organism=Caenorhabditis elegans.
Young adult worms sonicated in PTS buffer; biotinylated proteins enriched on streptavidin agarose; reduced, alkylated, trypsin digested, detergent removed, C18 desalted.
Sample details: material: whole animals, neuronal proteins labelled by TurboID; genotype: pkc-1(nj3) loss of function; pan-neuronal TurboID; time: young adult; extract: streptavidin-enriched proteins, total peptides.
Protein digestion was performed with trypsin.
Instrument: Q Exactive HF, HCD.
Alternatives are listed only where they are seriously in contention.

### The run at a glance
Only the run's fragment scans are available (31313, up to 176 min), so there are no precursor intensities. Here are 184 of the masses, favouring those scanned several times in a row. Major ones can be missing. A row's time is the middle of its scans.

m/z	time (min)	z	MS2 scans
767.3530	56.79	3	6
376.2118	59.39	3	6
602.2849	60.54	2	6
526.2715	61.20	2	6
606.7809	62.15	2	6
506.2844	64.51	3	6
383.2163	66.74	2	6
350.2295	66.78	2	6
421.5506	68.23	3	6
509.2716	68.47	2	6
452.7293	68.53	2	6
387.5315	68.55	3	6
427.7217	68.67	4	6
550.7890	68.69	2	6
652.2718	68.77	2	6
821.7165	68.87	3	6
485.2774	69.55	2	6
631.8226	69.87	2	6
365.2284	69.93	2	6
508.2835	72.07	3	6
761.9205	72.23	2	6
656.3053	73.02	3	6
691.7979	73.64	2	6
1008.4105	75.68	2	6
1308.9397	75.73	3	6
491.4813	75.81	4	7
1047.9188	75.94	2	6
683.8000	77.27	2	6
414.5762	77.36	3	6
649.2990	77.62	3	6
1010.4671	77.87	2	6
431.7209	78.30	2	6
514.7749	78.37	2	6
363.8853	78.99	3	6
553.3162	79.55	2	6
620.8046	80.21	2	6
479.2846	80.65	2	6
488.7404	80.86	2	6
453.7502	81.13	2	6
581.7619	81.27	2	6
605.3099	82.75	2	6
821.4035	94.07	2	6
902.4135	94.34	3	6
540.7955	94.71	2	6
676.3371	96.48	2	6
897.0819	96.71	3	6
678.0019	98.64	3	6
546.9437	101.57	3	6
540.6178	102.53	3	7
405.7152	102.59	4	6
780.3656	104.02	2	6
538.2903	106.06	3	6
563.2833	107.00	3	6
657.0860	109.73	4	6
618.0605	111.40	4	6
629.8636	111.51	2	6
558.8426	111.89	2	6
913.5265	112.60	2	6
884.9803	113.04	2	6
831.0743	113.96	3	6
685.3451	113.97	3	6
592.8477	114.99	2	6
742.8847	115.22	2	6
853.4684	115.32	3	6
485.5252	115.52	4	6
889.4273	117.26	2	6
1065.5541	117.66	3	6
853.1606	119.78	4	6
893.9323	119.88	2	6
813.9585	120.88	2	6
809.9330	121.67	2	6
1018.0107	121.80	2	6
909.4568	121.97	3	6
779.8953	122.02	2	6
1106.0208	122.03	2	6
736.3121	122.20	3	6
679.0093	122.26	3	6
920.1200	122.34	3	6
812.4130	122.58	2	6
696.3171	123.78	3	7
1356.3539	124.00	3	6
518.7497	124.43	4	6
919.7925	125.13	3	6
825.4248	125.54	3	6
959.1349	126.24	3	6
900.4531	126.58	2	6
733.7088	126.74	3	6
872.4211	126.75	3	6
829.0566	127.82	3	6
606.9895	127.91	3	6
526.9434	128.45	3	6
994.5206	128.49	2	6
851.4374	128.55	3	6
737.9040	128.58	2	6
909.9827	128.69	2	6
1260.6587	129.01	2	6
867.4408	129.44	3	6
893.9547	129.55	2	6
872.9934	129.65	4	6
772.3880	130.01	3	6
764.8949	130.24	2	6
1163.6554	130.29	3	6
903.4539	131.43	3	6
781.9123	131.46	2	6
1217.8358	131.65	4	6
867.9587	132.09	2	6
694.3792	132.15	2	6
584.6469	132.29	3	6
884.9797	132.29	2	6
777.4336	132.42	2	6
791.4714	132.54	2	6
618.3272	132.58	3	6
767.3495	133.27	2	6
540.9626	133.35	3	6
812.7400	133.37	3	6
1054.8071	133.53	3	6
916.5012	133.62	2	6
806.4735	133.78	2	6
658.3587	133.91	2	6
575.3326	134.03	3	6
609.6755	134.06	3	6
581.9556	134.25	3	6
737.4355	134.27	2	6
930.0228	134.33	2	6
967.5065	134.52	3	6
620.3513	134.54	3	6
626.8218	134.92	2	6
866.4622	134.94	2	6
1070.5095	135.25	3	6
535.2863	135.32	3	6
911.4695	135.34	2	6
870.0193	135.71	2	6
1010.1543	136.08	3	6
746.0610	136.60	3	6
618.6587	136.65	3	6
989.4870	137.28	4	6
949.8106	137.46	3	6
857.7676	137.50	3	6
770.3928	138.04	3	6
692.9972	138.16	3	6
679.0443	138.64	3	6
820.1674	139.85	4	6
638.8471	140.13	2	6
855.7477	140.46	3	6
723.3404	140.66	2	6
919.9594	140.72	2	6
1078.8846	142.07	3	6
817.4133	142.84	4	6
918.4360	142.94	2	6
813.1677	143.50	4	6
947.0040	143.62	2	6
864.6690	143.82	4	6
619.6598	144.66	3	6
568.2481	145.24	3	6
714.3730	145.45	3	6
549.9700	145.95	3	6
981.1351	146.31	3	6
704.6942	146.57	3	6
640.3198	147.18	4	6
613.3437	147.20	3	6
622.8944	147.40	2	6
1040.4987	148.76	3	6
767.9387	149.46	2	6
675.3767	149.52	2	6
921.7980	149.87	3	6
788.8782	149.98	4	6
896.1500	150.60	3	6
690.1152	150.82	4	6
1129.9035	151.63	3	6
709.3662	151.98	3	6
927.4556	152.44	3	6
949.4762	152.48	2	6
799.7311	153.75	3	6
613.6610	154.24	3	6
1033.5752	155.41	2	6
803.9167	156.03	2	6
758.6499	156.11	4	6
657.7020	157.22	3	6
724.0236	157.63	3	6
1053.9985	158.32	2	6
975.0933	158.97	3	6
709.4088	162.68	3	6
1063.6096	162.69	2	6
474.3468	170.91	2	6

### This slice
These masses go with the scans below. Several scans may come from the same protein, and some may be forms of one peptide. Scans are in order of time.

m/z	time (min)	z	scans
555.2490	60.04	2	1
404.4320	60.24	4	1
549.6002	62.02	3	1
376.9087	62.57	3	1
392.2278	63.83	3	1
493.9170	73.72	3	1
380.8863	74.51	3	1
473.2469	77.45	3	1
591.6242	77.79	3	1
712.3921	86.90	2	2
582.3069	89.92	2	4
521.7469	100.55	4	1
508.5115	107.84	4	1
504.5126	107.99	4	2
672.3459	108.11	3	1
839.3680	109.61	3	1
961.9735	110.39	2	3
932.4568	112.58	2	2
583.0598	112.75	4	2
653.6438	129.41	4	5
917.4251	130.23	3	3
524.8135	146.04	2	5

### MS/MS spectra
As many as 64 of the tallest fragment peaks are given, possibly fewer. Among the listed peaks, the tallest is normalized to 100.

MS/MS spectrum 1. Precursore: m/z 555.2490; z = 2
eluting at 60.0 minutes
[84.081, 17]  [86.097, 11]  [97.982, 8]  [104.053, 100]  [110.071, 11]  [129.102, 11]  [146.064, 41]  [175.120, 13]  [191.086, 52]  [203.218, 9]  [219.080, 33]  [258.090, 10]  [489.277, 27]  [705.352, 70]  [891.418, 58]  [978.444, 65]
Identified fragments:
mz,ion
175.120,y_1
489.277,y_4
705.352,y_6
891.418,y_8
978.444,y_9
219.080,b_2
258.090,b_3-H2O
191.086,a_2
86.097,imm. L/I
104.053,imm. M
Sequences that fit:
1) MSGESESNLR [99%]
Source protein: Transitional endoplasmic reticulum ATPase homolog 1 (cdc-48.1, P54811) (or a close relative)

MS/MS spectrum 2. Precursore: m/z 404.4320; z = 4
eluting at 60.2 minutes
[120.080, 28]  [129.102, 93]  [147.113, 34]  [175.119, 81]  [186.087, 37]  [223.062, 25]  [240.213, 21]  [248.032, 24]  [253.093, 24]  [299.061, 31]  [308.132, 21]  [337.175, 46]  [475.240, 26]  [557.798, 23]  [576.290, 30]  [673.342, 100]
Identified fragments:
mz,ion
175.119,y_1
475.240,y_3
576.290,y_4
673.342,y_5
337.175,y_5^2
186.087,AN internal
253.093,HD internal
Sequences that fit:
1) SMHDTANANPTHYR [90%]
Source protein: Phosphoethanolamine N-methyltransferase 1 (pmt-1, Q23552)

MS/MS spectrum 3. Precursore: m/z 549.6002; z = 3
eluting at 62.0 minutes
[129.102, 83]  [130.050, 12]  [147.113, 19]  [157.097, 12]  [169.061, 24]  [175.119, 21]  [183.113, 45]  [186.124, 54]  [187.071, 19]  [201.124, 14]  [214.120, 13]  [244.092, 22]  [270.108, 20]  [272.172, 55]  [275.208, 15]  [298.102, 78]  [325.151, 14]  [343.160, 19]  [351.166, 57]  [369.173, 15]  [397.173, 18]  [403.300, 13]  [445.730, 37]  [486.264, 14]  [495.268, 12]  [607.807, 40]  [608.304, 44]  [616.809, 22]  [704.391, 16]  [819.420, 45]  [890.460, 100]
Identified fragments:
mz,ion
147.113,y_1
275.208,y_2
403.300,y_3
704.391,y_6
819.420,y_7
890.460,y_8
445.730,y_8^2
495.268,y_9^2
616.809,y_11^2
187.071,b_2
129.102,y_1-H2O
486.264,y_9-H2O^2
607.807,y_11-H2O^2
169.061,b_2-H2O
298.102,b_3-H2O
397.173,b_4-H2O
186.124,NV-CO internal
214.120,NV internal
244.092,EN internal
325.151,VEN-H2O internal
343.160,VEN internal
608.304,y_11-H2O^2 isotope
Sequences that fit:
1) EGEVENVADDADKKK [99%]
Source protein: Heat shock protein 90 (hsp-90, Q18688)

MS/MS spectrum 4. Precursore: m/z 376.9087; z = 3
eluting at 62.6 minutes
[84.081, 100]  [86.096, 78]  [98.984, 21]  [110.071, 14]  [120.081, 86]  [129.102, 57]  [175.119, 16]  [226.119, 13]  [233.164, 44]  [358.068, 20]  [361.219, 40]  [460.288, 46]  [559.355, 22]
Identified fragments:
mz,ion
175.119,y_1
361.219,y_3
460.288,y_4
559.355,y_5
84.081,imm. K-NH3
Sequences that fit:
1) KVDKVVVSVR [90%]
Source protein: Mitochondrial Ribosomal Protein, Large (mrpl-39, Q4W5T0)

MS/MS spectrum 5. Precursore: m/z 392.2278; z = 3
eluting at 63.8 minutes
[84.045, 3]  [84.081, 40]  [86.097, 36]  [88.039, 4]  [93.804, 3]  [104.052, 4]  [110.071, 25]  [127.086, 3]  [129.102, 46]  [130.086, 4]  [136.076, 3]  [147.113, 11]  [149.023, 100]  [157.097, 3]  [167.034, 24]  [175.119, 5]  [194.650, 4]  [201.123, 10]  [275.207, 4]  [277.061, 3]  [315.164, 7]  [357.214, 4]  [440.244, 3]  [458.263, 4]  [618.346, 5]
Identified fragments:
mz,ion
147.113,y_1
275.207,y_2
194.650,y_3^2
618.346,y_5
357.214,b_3
458.263,b_4
129.102,y_1-H2O
130.086,y_1-NH3
84.081,imm. K-NH3
86.097,imm. L/I
88.039,imm. D
Sequences that fit:
1) KDLTVDDIKK [99%]
Source protein: Probable succinyl-CoA:3-ketoacid coenzyme A transferase, mitochondrial (C05C10.3, Q09450)

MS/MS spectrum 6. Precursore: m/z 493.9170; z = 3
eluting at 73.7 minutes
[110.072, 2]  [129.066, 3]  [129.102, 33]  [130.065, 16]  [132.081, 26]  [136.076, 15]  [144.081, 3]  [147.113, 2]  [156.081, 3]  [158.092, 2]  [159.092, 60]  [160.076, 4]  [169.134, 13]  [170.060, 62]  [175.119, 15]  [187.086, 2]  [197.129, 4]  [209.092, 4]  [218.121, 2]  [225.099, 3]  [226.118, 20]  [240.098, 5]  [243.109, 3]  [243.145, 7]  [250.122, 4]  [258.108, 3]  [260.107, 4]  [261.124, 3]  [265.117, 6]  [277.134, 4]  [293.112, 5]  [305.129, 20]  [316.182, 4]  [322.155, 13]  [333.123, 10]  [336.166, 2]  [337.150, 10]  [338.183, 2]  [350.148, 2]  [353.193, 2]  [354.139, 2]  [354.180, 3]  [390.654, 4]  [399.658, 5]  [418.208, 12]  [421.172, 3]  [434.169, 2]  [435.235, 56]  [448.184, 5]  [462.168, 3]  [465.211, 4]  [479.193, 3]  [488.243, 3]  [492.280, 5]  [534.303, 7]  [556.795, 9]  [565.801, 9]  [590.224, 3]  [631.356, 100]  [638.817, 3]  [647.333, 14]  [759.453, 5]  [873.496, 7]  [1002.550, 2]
Identified fragments:
mz,ion
175.119,y_1
338.183,y_2
435.235,y_3
218.121,y_3^2
534.303,y_4
631.356,y_5
316.182,y_5^2
759.453,y_6
873.496,y_7
565.801,y_9^2
647.333,y_10^2
350.148,b_2
479.193,b_3
158.092,y_1-NH3
418.208,y_3-NH3
556.795,y_9-H2O^2
638.817,y_10-NH3^2
590.224,b_4-NH3
465.211,b_7-NH3^2
322.155,a_2
488.243,precursor-NH3^3
169.134,PV-CO internal
197.129,PV internal
240.098,EQ-H2O internal
243.109,QN internal
243.145,NK internal
258.108,EQ internal
261.124,PY internal
265.117,YE-CO internal
293.112,YE internal
421.172,YEQ internal
136.076,imm. Y
159.092,imm. W
Sequences that fit:
1) WYEQNKPVPYR [99%]
Source protein: Galectin (lec-1, O45904)

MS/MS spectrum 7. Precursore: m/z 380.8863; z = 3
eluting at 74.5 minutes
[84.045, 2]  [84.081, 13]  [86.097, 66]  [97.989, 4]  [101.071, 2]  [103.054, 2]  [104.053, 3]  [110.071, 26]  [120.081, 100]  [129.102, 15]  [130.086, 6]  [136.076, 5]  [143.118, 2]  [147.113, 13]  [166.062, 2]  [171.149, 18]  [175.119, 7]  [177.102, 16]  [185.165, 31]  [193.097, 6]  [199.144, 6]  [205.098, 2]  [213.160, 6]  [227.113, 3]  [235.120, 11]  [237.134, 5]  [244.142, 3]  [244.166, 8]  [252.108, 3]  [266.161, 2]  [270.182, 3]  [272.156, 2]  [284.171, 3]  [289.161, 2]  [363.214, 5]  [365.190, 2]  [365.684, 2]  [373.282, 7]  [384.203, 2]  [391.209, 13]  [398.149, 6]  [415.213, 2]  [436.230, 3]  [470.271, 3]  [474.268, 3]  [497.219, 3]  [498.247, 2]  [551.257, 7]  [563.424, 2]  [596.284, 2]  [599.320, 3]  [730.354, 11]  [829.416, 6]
Identified fragments:
mz,ion
147.113,y_1
470.271,y_4
599.320,y_5
730.354,y_6
365.684,y_6^2
829.416,y_7
415.213,y_7^2
213.160,b_2
129.102,y_1-H2O
130.086,y_1-NH3
185.165,a_2
398.149,MEH internal
497.219,VMEH internal
84.045,imm. E-H2O
84.081,imm. K-NH3
86.097,imm. L/I
104.053,imm. M
110.071,imm. H
Sequences that fit:
1) VIVVMEHVSK [99%]
Source protein: Probable succinyl-CoA:3-ketoacid coenzyme A transferase, mitochondrial (C05C10.3, Q09450)

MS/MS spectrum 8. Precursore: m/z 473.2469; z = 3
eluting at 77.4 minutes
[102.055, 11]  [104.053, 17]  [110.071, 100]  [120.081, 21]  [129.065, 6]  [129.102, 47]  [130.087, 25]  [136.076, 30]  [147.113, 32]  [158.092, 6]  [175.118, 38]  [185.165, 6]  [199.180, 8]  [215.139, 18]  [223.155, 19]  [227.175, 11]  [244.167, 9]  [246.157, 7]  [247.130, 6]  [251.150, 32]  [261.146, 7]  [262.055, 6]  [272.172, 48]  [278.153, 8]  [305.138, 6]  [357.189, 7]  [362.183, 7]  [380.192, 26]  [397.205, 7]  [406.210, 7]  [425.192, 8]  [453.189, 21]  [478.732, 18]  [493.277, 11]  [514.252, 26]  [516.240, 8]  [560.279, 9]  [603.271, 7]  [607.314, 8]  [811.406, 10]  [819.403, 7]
Identified fragments:
mz,ion
147.113,y_1
278.153,y_2
811.406,y_7
406.210,y_7^2
251.150,b_2
380.192,b_3
493.277,b_4
607.314,b_5
819.403,b_7
478.732,b_8^2
514.252,b_9^2
129.102,y_1-H2O
130.087,y_1-NH3
397.205,y_7-H2O^2
362.183,b_3-H2O
223.155,a_2
102.055,imm. E
104.053,imm. M
110.071,imm. H
Sequences that fit:
1) HLEINPDHAIMK [99%]
Source protein: Heat shock protein 90 (hsp-90, Q18688)

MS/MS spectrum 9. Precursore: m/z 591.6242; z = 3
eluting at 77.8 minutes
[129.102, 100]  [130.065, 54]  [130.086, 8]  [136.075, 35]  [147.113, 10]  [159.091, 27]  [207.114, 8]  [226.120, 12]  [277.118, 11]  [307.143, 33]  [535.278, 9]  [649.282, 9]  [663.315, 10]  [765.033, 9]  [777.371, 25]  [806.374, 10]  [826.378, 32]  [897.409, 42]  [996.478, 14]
Identified fragments:
mz,ion
147.113,y_1
307.143,y_2
663.315,y_5
826.378,y_6
897.409,y_7
996.478,y_8
649.282,b_5
777.371,b_6
129.102,y_1-H2O
130.086,y_1-NH3
277.118,FE internal
136.075,imm. Y
Sequences that fit:
1) KFEEDKVAYENLC[Carbamidomethyl]K [99%]
Source protein: Heat shock protein 90 (hsp-90, Q18688)

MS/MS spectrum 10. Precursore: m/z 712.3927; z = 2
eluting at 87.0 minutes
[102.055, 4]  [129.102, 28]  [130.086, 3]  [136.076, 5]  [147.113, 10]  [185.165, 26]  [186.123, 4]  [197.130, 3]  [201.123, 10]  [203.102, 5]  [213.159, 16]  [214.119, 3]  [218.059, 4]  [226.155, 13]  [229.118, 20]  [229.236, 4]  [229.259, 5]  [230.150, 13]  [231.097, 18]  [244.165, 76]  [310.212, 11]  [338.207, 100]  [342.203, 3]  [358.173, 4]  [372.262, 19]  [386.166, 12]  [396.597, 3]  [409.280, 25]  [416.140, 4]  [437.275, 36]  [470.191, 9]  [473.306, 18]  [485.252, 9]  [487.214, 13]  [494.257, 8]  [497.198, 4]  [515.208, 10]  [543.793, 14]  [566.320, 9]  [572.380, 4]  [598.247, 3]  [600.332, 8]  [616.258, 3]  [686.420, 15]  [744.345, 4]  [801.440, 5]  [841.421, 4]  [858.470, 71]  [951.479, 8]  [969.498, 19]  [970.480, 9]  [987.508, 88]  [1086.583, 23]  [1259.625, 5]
Identified fragments:
mz,ion
147.113,y_1
244.165,y_2
372.262,y_3
473.306,y_4
572.380,y_5
686.420,y_6
801.440,y_7
858.470,y_8
987.508,y_9
494.257,y_9^2
1086.583,y_10
543.793,y_10^2
600.332,y_11^2
338.207,b_3
437.275,b_4
566.320,b_5
951.479,b_9
129.102,y_1-H2O
130.086,y_1-NH3
226.155,y_2-H2O
969.498,y_9-H2O
970.480,y_9-NH3
485.252,y_9-H2O^2
197.130,a_2
310.212,a_3
409.280,a_4
185.165,LV-CO internal
186.123,NV-CO internal
201.123,VT internal
213.159,LV internal
214.119,NV internal
229.118,VE internal
230.150,TK internal
342.203,LVE internal
386.166,GDNV internal
416.140,EGDN internal
102.055,imm. E
Sequences that fit:
1) [Gln->pyro-Glu]-QILVEGDNVTKPK [99%]
Source protein: peptidylprolyl isomerase (FKBP-2, Q27462)

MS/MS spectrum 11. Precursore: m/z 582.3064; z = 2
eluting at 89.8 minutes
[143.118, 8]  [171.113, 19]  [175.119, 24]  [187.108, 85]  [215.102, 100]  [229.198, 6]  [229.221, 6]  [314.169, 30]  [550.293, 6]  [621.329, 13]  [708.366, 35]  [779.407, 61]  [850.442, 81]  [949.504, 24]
Identified fragments:
mz,ion
175.119,y_1
550.293,y_4
621.329,y_5
708.366,y_6
779.407,y_7
850.442,y_8
949.504,y_9
215.102,b_2
314.169,b_3
187.108,a_2
143.118,VA-CO internal
171.113,VA internal
Sequences that fit:
1) DVVAASAFVER [99%]
Source protein: Heat shock protein 90 (hsp-90, Q18688)

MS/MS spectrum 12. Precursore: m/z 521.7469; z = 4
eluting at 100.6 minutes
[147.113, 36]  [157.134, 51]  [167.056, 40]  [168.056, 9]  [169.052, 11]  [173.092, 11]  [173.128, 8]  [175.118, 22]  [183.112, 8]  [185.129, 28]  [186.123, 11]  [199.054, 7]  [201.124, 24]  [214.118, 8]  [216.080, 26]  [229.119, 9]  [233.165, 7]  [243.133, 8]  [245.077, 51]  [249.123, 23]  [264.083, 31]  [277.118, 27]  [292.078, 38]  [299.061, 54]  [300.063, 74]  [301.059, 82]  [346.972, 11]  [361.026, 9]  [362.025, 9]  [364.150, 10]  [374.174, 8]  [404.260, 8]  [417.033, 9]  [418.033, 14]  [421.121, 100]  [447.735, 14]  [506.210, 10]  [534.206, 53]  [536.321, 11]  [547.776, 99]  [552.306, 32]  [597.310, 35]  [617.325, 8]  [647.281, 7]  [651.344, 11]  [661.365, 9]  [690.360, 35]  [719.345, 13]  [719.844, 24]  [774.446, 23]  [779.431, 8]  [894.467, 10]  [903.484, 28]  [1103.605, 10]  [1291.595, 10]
Identified fragments:
mz,ion
147.113,y_1
536.321,y_4
651.344,y_5
779.431,y_6
894.467,y_7
447.735,y_7^2
547.776,y_9^2
597.310,y_10^2
719.345,y_12^2
292.078,b_2
421.121,b_3
534.206,b_4
647.281,b_5
264.083,a_2
506.210,a_4
374.174,MEL internal
Sequences that fit:
1) C[Carbamidomethyl]MELIDEVAEDKDNFKK [99%]
Source protein: Heat shock protein 90 (hsp-90, Q18688)

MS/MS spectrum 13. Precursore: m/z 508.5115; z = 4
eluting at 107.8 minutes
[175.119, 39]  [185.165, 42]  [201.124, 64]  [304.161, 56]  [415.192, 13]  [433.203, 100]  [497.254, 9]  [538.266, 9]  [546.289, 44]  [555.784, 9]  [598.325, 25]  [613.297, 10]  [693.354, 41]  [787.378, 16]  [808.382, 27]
Identified fragments:
mz,ion
175.119,y_1
304.161,y_2
433.203,y_3
546.289,y_4
693.354,y_5
808.382,y_6
497.254,b_4
555.784,b_9^2
415.192,y_3-H2O
185.165,a_2
Sequences that fit:
1) IVM[Oxidation]HIKEDQIDFLEER [99%]
Source protein: Heat shock protein 90 (hsp-90, Q18688)

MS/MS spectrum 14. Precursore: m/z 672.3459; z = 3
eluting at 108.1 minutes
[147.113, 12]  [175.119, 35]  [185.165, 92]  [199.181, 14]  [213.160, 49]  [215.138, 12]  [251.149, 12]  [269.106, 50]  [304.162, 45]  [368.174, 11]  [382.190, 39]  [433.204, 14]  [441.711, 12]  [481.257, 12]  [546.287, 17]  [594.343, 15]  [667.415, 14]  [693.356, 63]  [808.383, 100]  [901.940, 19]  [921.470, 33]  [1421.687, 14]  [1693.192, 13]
Compared with scan 13, the neutral mass is about 16.00 Da lighter. Recurring here: that scan's y_1, y_2, y_3, y_4, y_5 and y_6. Shifted by that mass: that scan's b_4 to 481.257.
Identified fragments:
mz,ion
175.119,y_1
304.162,y_2
433.204,y_3
546.287,y_4
693.356,y_5
808.383,y_6
921.470,y_7
1421.687,y_11
901.940,y_14^2
213.160,b_2
481.257,b_4
594.343,b_5
185.165,a_2
251.149,HI internal
269.106,MH internal
368.174,VMH internal
382.190,MHI internal
Sequences that fit:
1) IVMHIKEDQIDFLEER [99%]
Source protein: Heat shock protein 90 (hsp-90, Q18688)

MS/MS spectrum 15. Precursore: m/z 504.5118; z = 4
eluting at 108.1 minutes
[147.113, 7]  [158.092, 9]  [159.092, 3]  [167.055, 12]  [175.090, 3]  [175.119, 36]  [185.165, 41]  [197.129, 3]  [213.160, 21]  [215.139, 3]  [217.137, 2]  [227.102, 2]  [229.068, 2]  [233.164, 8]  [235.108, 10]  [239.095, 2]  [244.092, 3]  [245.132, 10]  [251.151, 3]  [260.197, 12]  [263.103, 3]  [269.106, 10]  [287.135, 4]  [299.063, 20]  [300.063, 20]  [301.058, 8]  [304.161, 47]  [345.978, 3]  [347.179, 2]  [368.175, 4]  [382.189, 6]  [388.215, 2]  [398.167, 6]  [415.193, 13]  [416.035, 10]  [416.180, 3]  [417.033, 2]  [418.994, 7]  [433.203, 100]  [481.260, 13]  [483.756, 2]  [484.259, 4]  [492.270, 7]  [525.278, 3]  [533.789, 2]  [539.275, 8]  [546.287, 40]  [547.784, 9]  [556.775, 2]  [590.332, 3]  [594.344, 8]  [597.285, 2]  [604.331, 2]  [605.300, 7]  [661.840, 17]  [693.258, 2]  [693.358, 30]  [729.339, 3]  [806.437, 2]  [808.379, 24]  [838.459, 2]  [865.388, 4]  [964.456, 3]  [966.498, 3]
The same neutral mass as scan 14, in a different charge state and at about the same time. The peaks in common include that scan's b_4, b_5, y_1, y_2, y_3, y_4, y_5 and y_6.
Identified fragments:
mz,ion
175.119,y_1
304.161,y_2
433.203,y_3
546.287,y_4
693.358,y_5
347.179,y_5^2
808.379,y_6
213.160,b_2
481.260,b_4
594.344,b_5
966.498,b_8
483.756,b_8^2
547.784,b_9^2
604.331,b_10^2
661.840,b_11^2
158.092,y_1-NH3
287.135,y_2-NH3
415.193,y_3-H2O
416.180,y_3-NH3
539.275,b_9-NH3^2
185.165,a_2
235.108,DF-CO internal
244.092,DQ internal
251.151,HI internal
263.103,DF internal
269.106,MH internal
368.175,VMH internal
382.189,MHI internal
Sequences that fit:
1) IVMHIKEDQIDFLEER [99%]
Source protein: Heat shock protein 90 (hsp-90, Q18688)

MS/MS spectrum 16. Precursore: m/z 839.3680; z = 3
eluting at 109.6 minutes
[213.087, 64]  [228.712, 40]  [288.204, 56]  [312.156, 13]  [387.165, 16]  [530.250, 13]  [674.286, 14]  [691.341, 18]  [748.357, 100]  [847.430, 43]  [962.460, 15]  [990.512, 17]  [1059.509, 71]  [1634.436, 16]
Identified fragments:
mz,ion
288.204,y_2
691.341,y_7
748.357,y_8
847.430,y_9
962.460,y_10
1059.509,y_11
530.250,y_11^2
674.286,b_6-NH3
213.087,PD internal
312.156,PDV internal
Sequences that fit:
1) FNSENVMTEEEFPDVGSGGSDLR [90%]
Source protein: NADH-ubiquinone oxidoreductase 75 kDa subunit, mitochondrial (nuo-5, Q9N4Y8)

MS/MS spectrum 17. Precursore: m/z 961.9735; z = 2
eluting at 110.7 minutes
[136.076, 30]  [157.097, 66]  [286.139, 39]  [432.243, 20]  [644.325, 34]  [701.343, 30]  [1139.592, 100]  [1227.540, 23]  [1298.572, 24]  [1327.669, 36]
Identified fragments:
mz,ion
432.243,y_4
644.325,y_6
701.343,y_7
1139.592,y_11
1327.669,y_13
157.097,b_2
286.139,b_3
136.076,imm. Y
Sequences that fit:
1) GVEYFSTPVELGPN[Deamidated]GVEK [90%]
Source protein: Malate dehydrogenase, mitochondrial (mdh-2, O02640)

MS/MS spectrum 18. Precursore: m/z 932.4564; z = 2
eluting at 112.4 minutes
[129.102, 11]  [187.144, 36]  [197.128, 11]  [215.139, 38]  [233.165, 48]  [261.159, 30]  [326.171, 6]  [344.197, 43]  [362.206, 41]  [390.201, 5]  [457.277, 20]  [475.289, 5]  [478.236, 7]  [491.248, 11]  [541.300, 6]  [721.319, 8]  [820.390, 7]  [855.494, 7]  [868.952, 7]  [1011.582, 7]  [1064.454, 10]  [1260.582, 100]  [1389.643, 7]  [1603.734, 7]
Identified fragments:
mz,ion
478.236,y_4
721.319,y_6
820.390,y_7
1064.454,y_9
1260.582,y_11
1389.643,y_12
1603.734,y_14
261.159,b_2
362.206,b_3
475.289,b_4
129.102,y_1-H2O
344.197,b_3-H2O
457.277,b_4-H2O
233.165,a_2
187.144,IT-CO internal
197.128,PV internal
215.139,IT internal
326.171,EPV internal
Sequences that fit:
1) FITLEPVDEVNEAEMK [99%]
Source protein: Phosphoethanolamine N-methyltransferase 1 (pmt-1, Q23552)

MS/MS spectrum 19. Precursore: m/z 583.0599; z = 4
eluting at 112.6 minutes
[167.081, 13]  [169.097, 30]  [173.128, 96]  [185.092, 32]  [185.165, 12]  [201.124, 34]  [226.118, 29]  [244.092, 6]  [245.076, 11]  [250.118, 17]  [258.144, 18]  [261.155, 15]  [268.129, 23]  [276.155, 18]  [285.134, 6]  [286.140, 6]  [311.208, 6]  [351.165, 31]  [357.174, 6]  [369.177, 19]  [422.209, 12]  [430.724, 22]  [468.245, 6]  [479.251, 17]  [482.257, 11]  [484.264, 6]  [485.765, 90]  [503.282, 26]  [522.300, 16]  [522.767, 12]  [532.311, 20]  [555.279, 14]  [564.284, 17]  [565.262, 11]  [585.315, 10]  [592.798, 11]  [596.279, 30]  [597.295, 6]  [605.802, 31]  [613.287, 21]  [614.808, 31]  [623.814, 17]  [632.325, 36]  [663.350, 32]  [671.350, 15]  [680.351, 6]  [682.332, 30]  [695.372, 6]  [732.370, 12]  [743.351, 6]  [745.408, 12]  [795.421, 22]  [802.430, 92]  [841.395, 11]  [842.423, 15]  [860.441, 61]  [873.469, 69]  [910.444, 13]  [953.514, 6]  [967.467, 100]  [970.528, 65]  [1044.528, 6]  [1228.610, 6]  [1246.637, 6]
Identified fragments:
mz,ion
276.155,y_2
503.282,y_4
632.325,y_5
745.408,y_6
802.430,y_7
873.469,y_8
970.528,y_9
485.765,y_9^2
484.264,b_4
585.315,b_5
860.441,b_7
430.724,b_7^2
479.251,b_8^2
1044.528,b_9
522.767,b_9^2
623.814,b_11^2
680.351,b_12^2
258.144,y_2-H2O
842.423,b_7-H2O
422.209,b_7-NH3^2
564.284,b_10-H2O^2
1228.610,b_11-H2O
614.808,b_11-H2O^2
671.350,b_12-H2O^2
167.081,PS-H2O internal
169.097,PA internal
185.092,PS internal
226.118,QP internal
244.092,EN internal
268.129,PST-H2O internal
285.134,HF internal
286.140,PST internal
357.174,LEN internal
468.245,PAGLE internal
Sequences that fit:
1) KAHFTFQPSTTLPAGLENLEK [99%]
Source protein: 2-oxoisovalerate dehydrogenase subunit beta, mitochondrial (bckd-1b, Q93619)

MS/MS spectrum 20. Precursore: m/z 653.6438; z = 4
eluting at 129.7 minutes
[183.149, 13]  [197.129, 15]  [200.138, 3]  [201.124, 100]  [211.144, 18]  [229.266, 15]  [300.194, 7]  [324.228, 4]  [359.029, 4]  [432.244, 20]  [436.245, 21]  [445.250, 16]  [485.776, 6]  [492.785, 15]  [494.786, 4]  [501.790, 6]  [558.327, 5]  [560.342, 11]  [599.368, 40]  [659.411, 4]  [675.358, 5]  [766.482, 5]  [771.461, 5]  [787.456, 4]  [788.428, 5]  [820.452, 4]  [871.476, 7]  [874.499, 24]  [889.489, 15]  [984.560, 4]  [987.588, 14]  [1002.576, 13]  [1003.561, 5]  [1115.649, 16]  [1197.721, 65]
Identified fragments:
mz,ion
432.244,y_4
560.342,y_5
659.411,y_6
787.456,y_7
874.499,y_8
987.588,y_9
1197.721,y_11
599.368,y_11^2
771.461,y_23^3
201.124,b_2
300.194,b_3
485.776,y_9-NH3^2
183.149,IP-CO internal
197.129,VP internal
211.144,IP internal
324.228,IIP internal
Sequences that fit:
1) TVVPVVGGHAGITIIPLLSQVKPSTK [90%]
Source protein: Malate dehydrogenase, mitochondrial (mdh-2, O02640)

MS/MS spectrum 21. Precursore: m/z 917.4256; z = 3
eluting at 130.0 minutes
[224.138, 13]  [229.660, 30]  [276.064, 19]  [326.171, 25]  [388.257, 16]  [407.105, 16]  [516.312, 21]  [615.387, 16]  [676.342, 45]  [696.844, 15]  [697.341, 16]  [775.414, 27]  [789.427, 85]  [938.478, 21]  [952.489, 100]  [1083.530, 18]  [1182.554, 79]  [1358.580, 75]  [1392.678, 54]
Identified fragments:
mz,ion
388.257,y_3
516.312,y_4
615.387,y_5
775.414,y_6
938.478,y_7
1182.554,y_9
1392.678,y_11
696.844,y_11^2
676.342,b_6
789.427,b_7
952.489,b_8
1083.530,b_9
1358.580,b_11
276.064,C[Carbamidomethyl]D internal
326.171,DPI internal
407.105,MC[Carbamidomethyl]D internal
697.341,y_11^2 isotope
Sequences that fit:
1) SRGFEVLYMC[Carbamidomethyl]DPIDEYC[Carbamidomethyl]VQQLK [99%]
Source protein: Heat shock protein 90 (hsp-90, Q18688)

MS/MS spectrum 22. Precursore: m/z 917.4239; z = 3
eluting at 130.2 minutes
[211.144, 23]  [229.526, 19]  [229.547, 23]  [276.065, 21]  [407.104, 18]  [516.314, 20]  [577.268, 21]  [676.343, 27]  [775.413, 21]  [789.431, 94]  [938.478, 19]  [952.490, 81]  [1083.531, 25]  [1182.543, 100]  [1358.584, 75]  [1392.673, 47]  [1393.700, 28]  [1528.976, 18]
Same precursor as scan 21 and at about the same time. Recurring here: scan 21's b_8, b_9, b_11, y_4, y_6, y_7, y_9 and y_11.
Identified fragments:
mz,ion
516.314,y_4
775.413,y_6
938.478,y_7
1182.543,y_9
1392.673,y_11
577.268,b_5
676.343,b_6
789.431,b_7
952.490,b_8
1083.531,b_9
1358.584,b_11
211.144,PI internal
276.065,C[Carbamidomethyl]D internal
407.104,MC[Carbamidomethyl]D internal
Sequences that fit:
1) SRGFEVLYMC[Carbamidomethyl]DPIDEYC[Carbamidomethyl]VQQLK [90%]
Source protein: Heat shock protein 90 (hsp-90, Q18688)

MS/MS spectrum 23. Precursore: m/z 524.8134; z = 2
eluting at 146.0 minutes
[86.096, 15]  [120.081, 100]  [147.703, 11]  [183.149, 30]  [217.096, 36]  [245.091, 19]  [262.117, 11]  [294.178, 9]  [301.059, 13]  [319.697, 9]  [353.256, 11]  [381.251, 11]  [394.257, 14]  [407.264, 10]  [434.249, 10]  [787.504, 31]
Identified fragments:
mz,ion
294.178,y_2
407.264,y_3
787.504,y_7
394.257,y_7^2
262.117,b_2
245.091,b_2-NH3
86.096,imm. L/I
120.081,imm. F
Sequences that fit:
1) FNPLAVLFK [90%]
Source protein: Prolyl 4-hydroxylase subunit alpha-1 (dpy-18, Q10576)

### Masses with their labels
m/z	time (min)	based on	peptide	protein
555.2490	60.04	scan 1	MSGESESNLR	cdc-48.1 (or a close relative)
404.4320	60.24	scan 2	SMHDTANANPTHYR	pmt-1
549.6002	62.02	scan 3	EGEVENVADDADKKK	hsp-90
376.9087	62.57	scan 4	KVDKVVVSVR	mrpl-39
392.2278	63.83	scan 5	KDLTVDDIKK	C05C10.3
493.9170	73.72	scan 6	WYEQNKPVPYR	lec-1
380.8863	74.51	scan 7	VIVVMEHVSK	C05C10.3
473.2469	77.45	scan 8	HLEINPDHAIMK	hsp-90
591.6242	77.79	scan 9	KFEEDKVAYENLC[Carbamidomethyl]K	hsp-90
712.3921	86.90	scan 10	[Gln->pyro-Glu]-QILVEGDNVTKPK	FKBP-2
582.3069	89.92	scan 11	DVVAASAFVER	hsp-90
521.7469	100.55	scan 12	C[Carbamidomethyl]MELIDEVAEDKDNFKK	hsp-90
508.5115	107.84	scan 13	IVM[Oxidation]HIKEDQIDFLEER	hsp-90
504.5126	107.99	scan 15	IVMHIKEDQIDFLEER	hsp-90
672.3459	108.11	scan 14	IVMHIKEDQIDFLEER	hsp-90
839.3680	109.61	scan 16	FNSENVMTEEEFPDVGSGGSDLR	nuo-5
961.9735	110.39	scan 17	GVEYFSTPVELGPN[Deamidated]GVEK	mdh-2
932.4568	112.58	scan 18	FITLEPVDEVNEAEMK	pmt-1
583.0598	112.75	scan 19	KAHFTFQPSTTLPAGLENLEK	bckd-1b
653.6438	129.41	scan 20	TVVPVVGGHAGITIIPLLSQVKPSTK	mdh-2
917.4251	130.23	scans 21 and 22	SRGFEVLYMC[Carbamidomethyl]DPIDEYC[Carbamidomethyl]VQQLK	hsp-90
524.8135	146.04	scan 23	FNPLAVLFK	dpy-18

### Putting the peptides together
- Scans 2 and 18: 2 peptides of Phosphoethanolamine N-methyltransferase 1 (pmt-1, Q23552). These scans cover residues 182-195 and 409-424 of its 475 residues.
- Scans 3, 8, 9, 11, 12, 13, 14, 15, 21 and 22: 7 peptides of Heat shock protein 90 (hsp-90, Q18688). These scans cover residues 174-189, 233-247, 391-407, 470-480, 483-504, 530-543 and 603-614 of its 702 residues.
- Scans 5 and 7: 2 peptides of Probable succinyl-CoA:3-ketoacid coenzyme A transferase, mitochondrial (C05C10.3, Q09450). These scans cover residues 435-444 and 489-498 of its 521 residues.
- Scans 17 and 20: 2 peptides of Malate dehydrogenase, mitochondrial (mdh-2, O02640). These scans cover residues 196-221 and 288-305 of its 341 residues.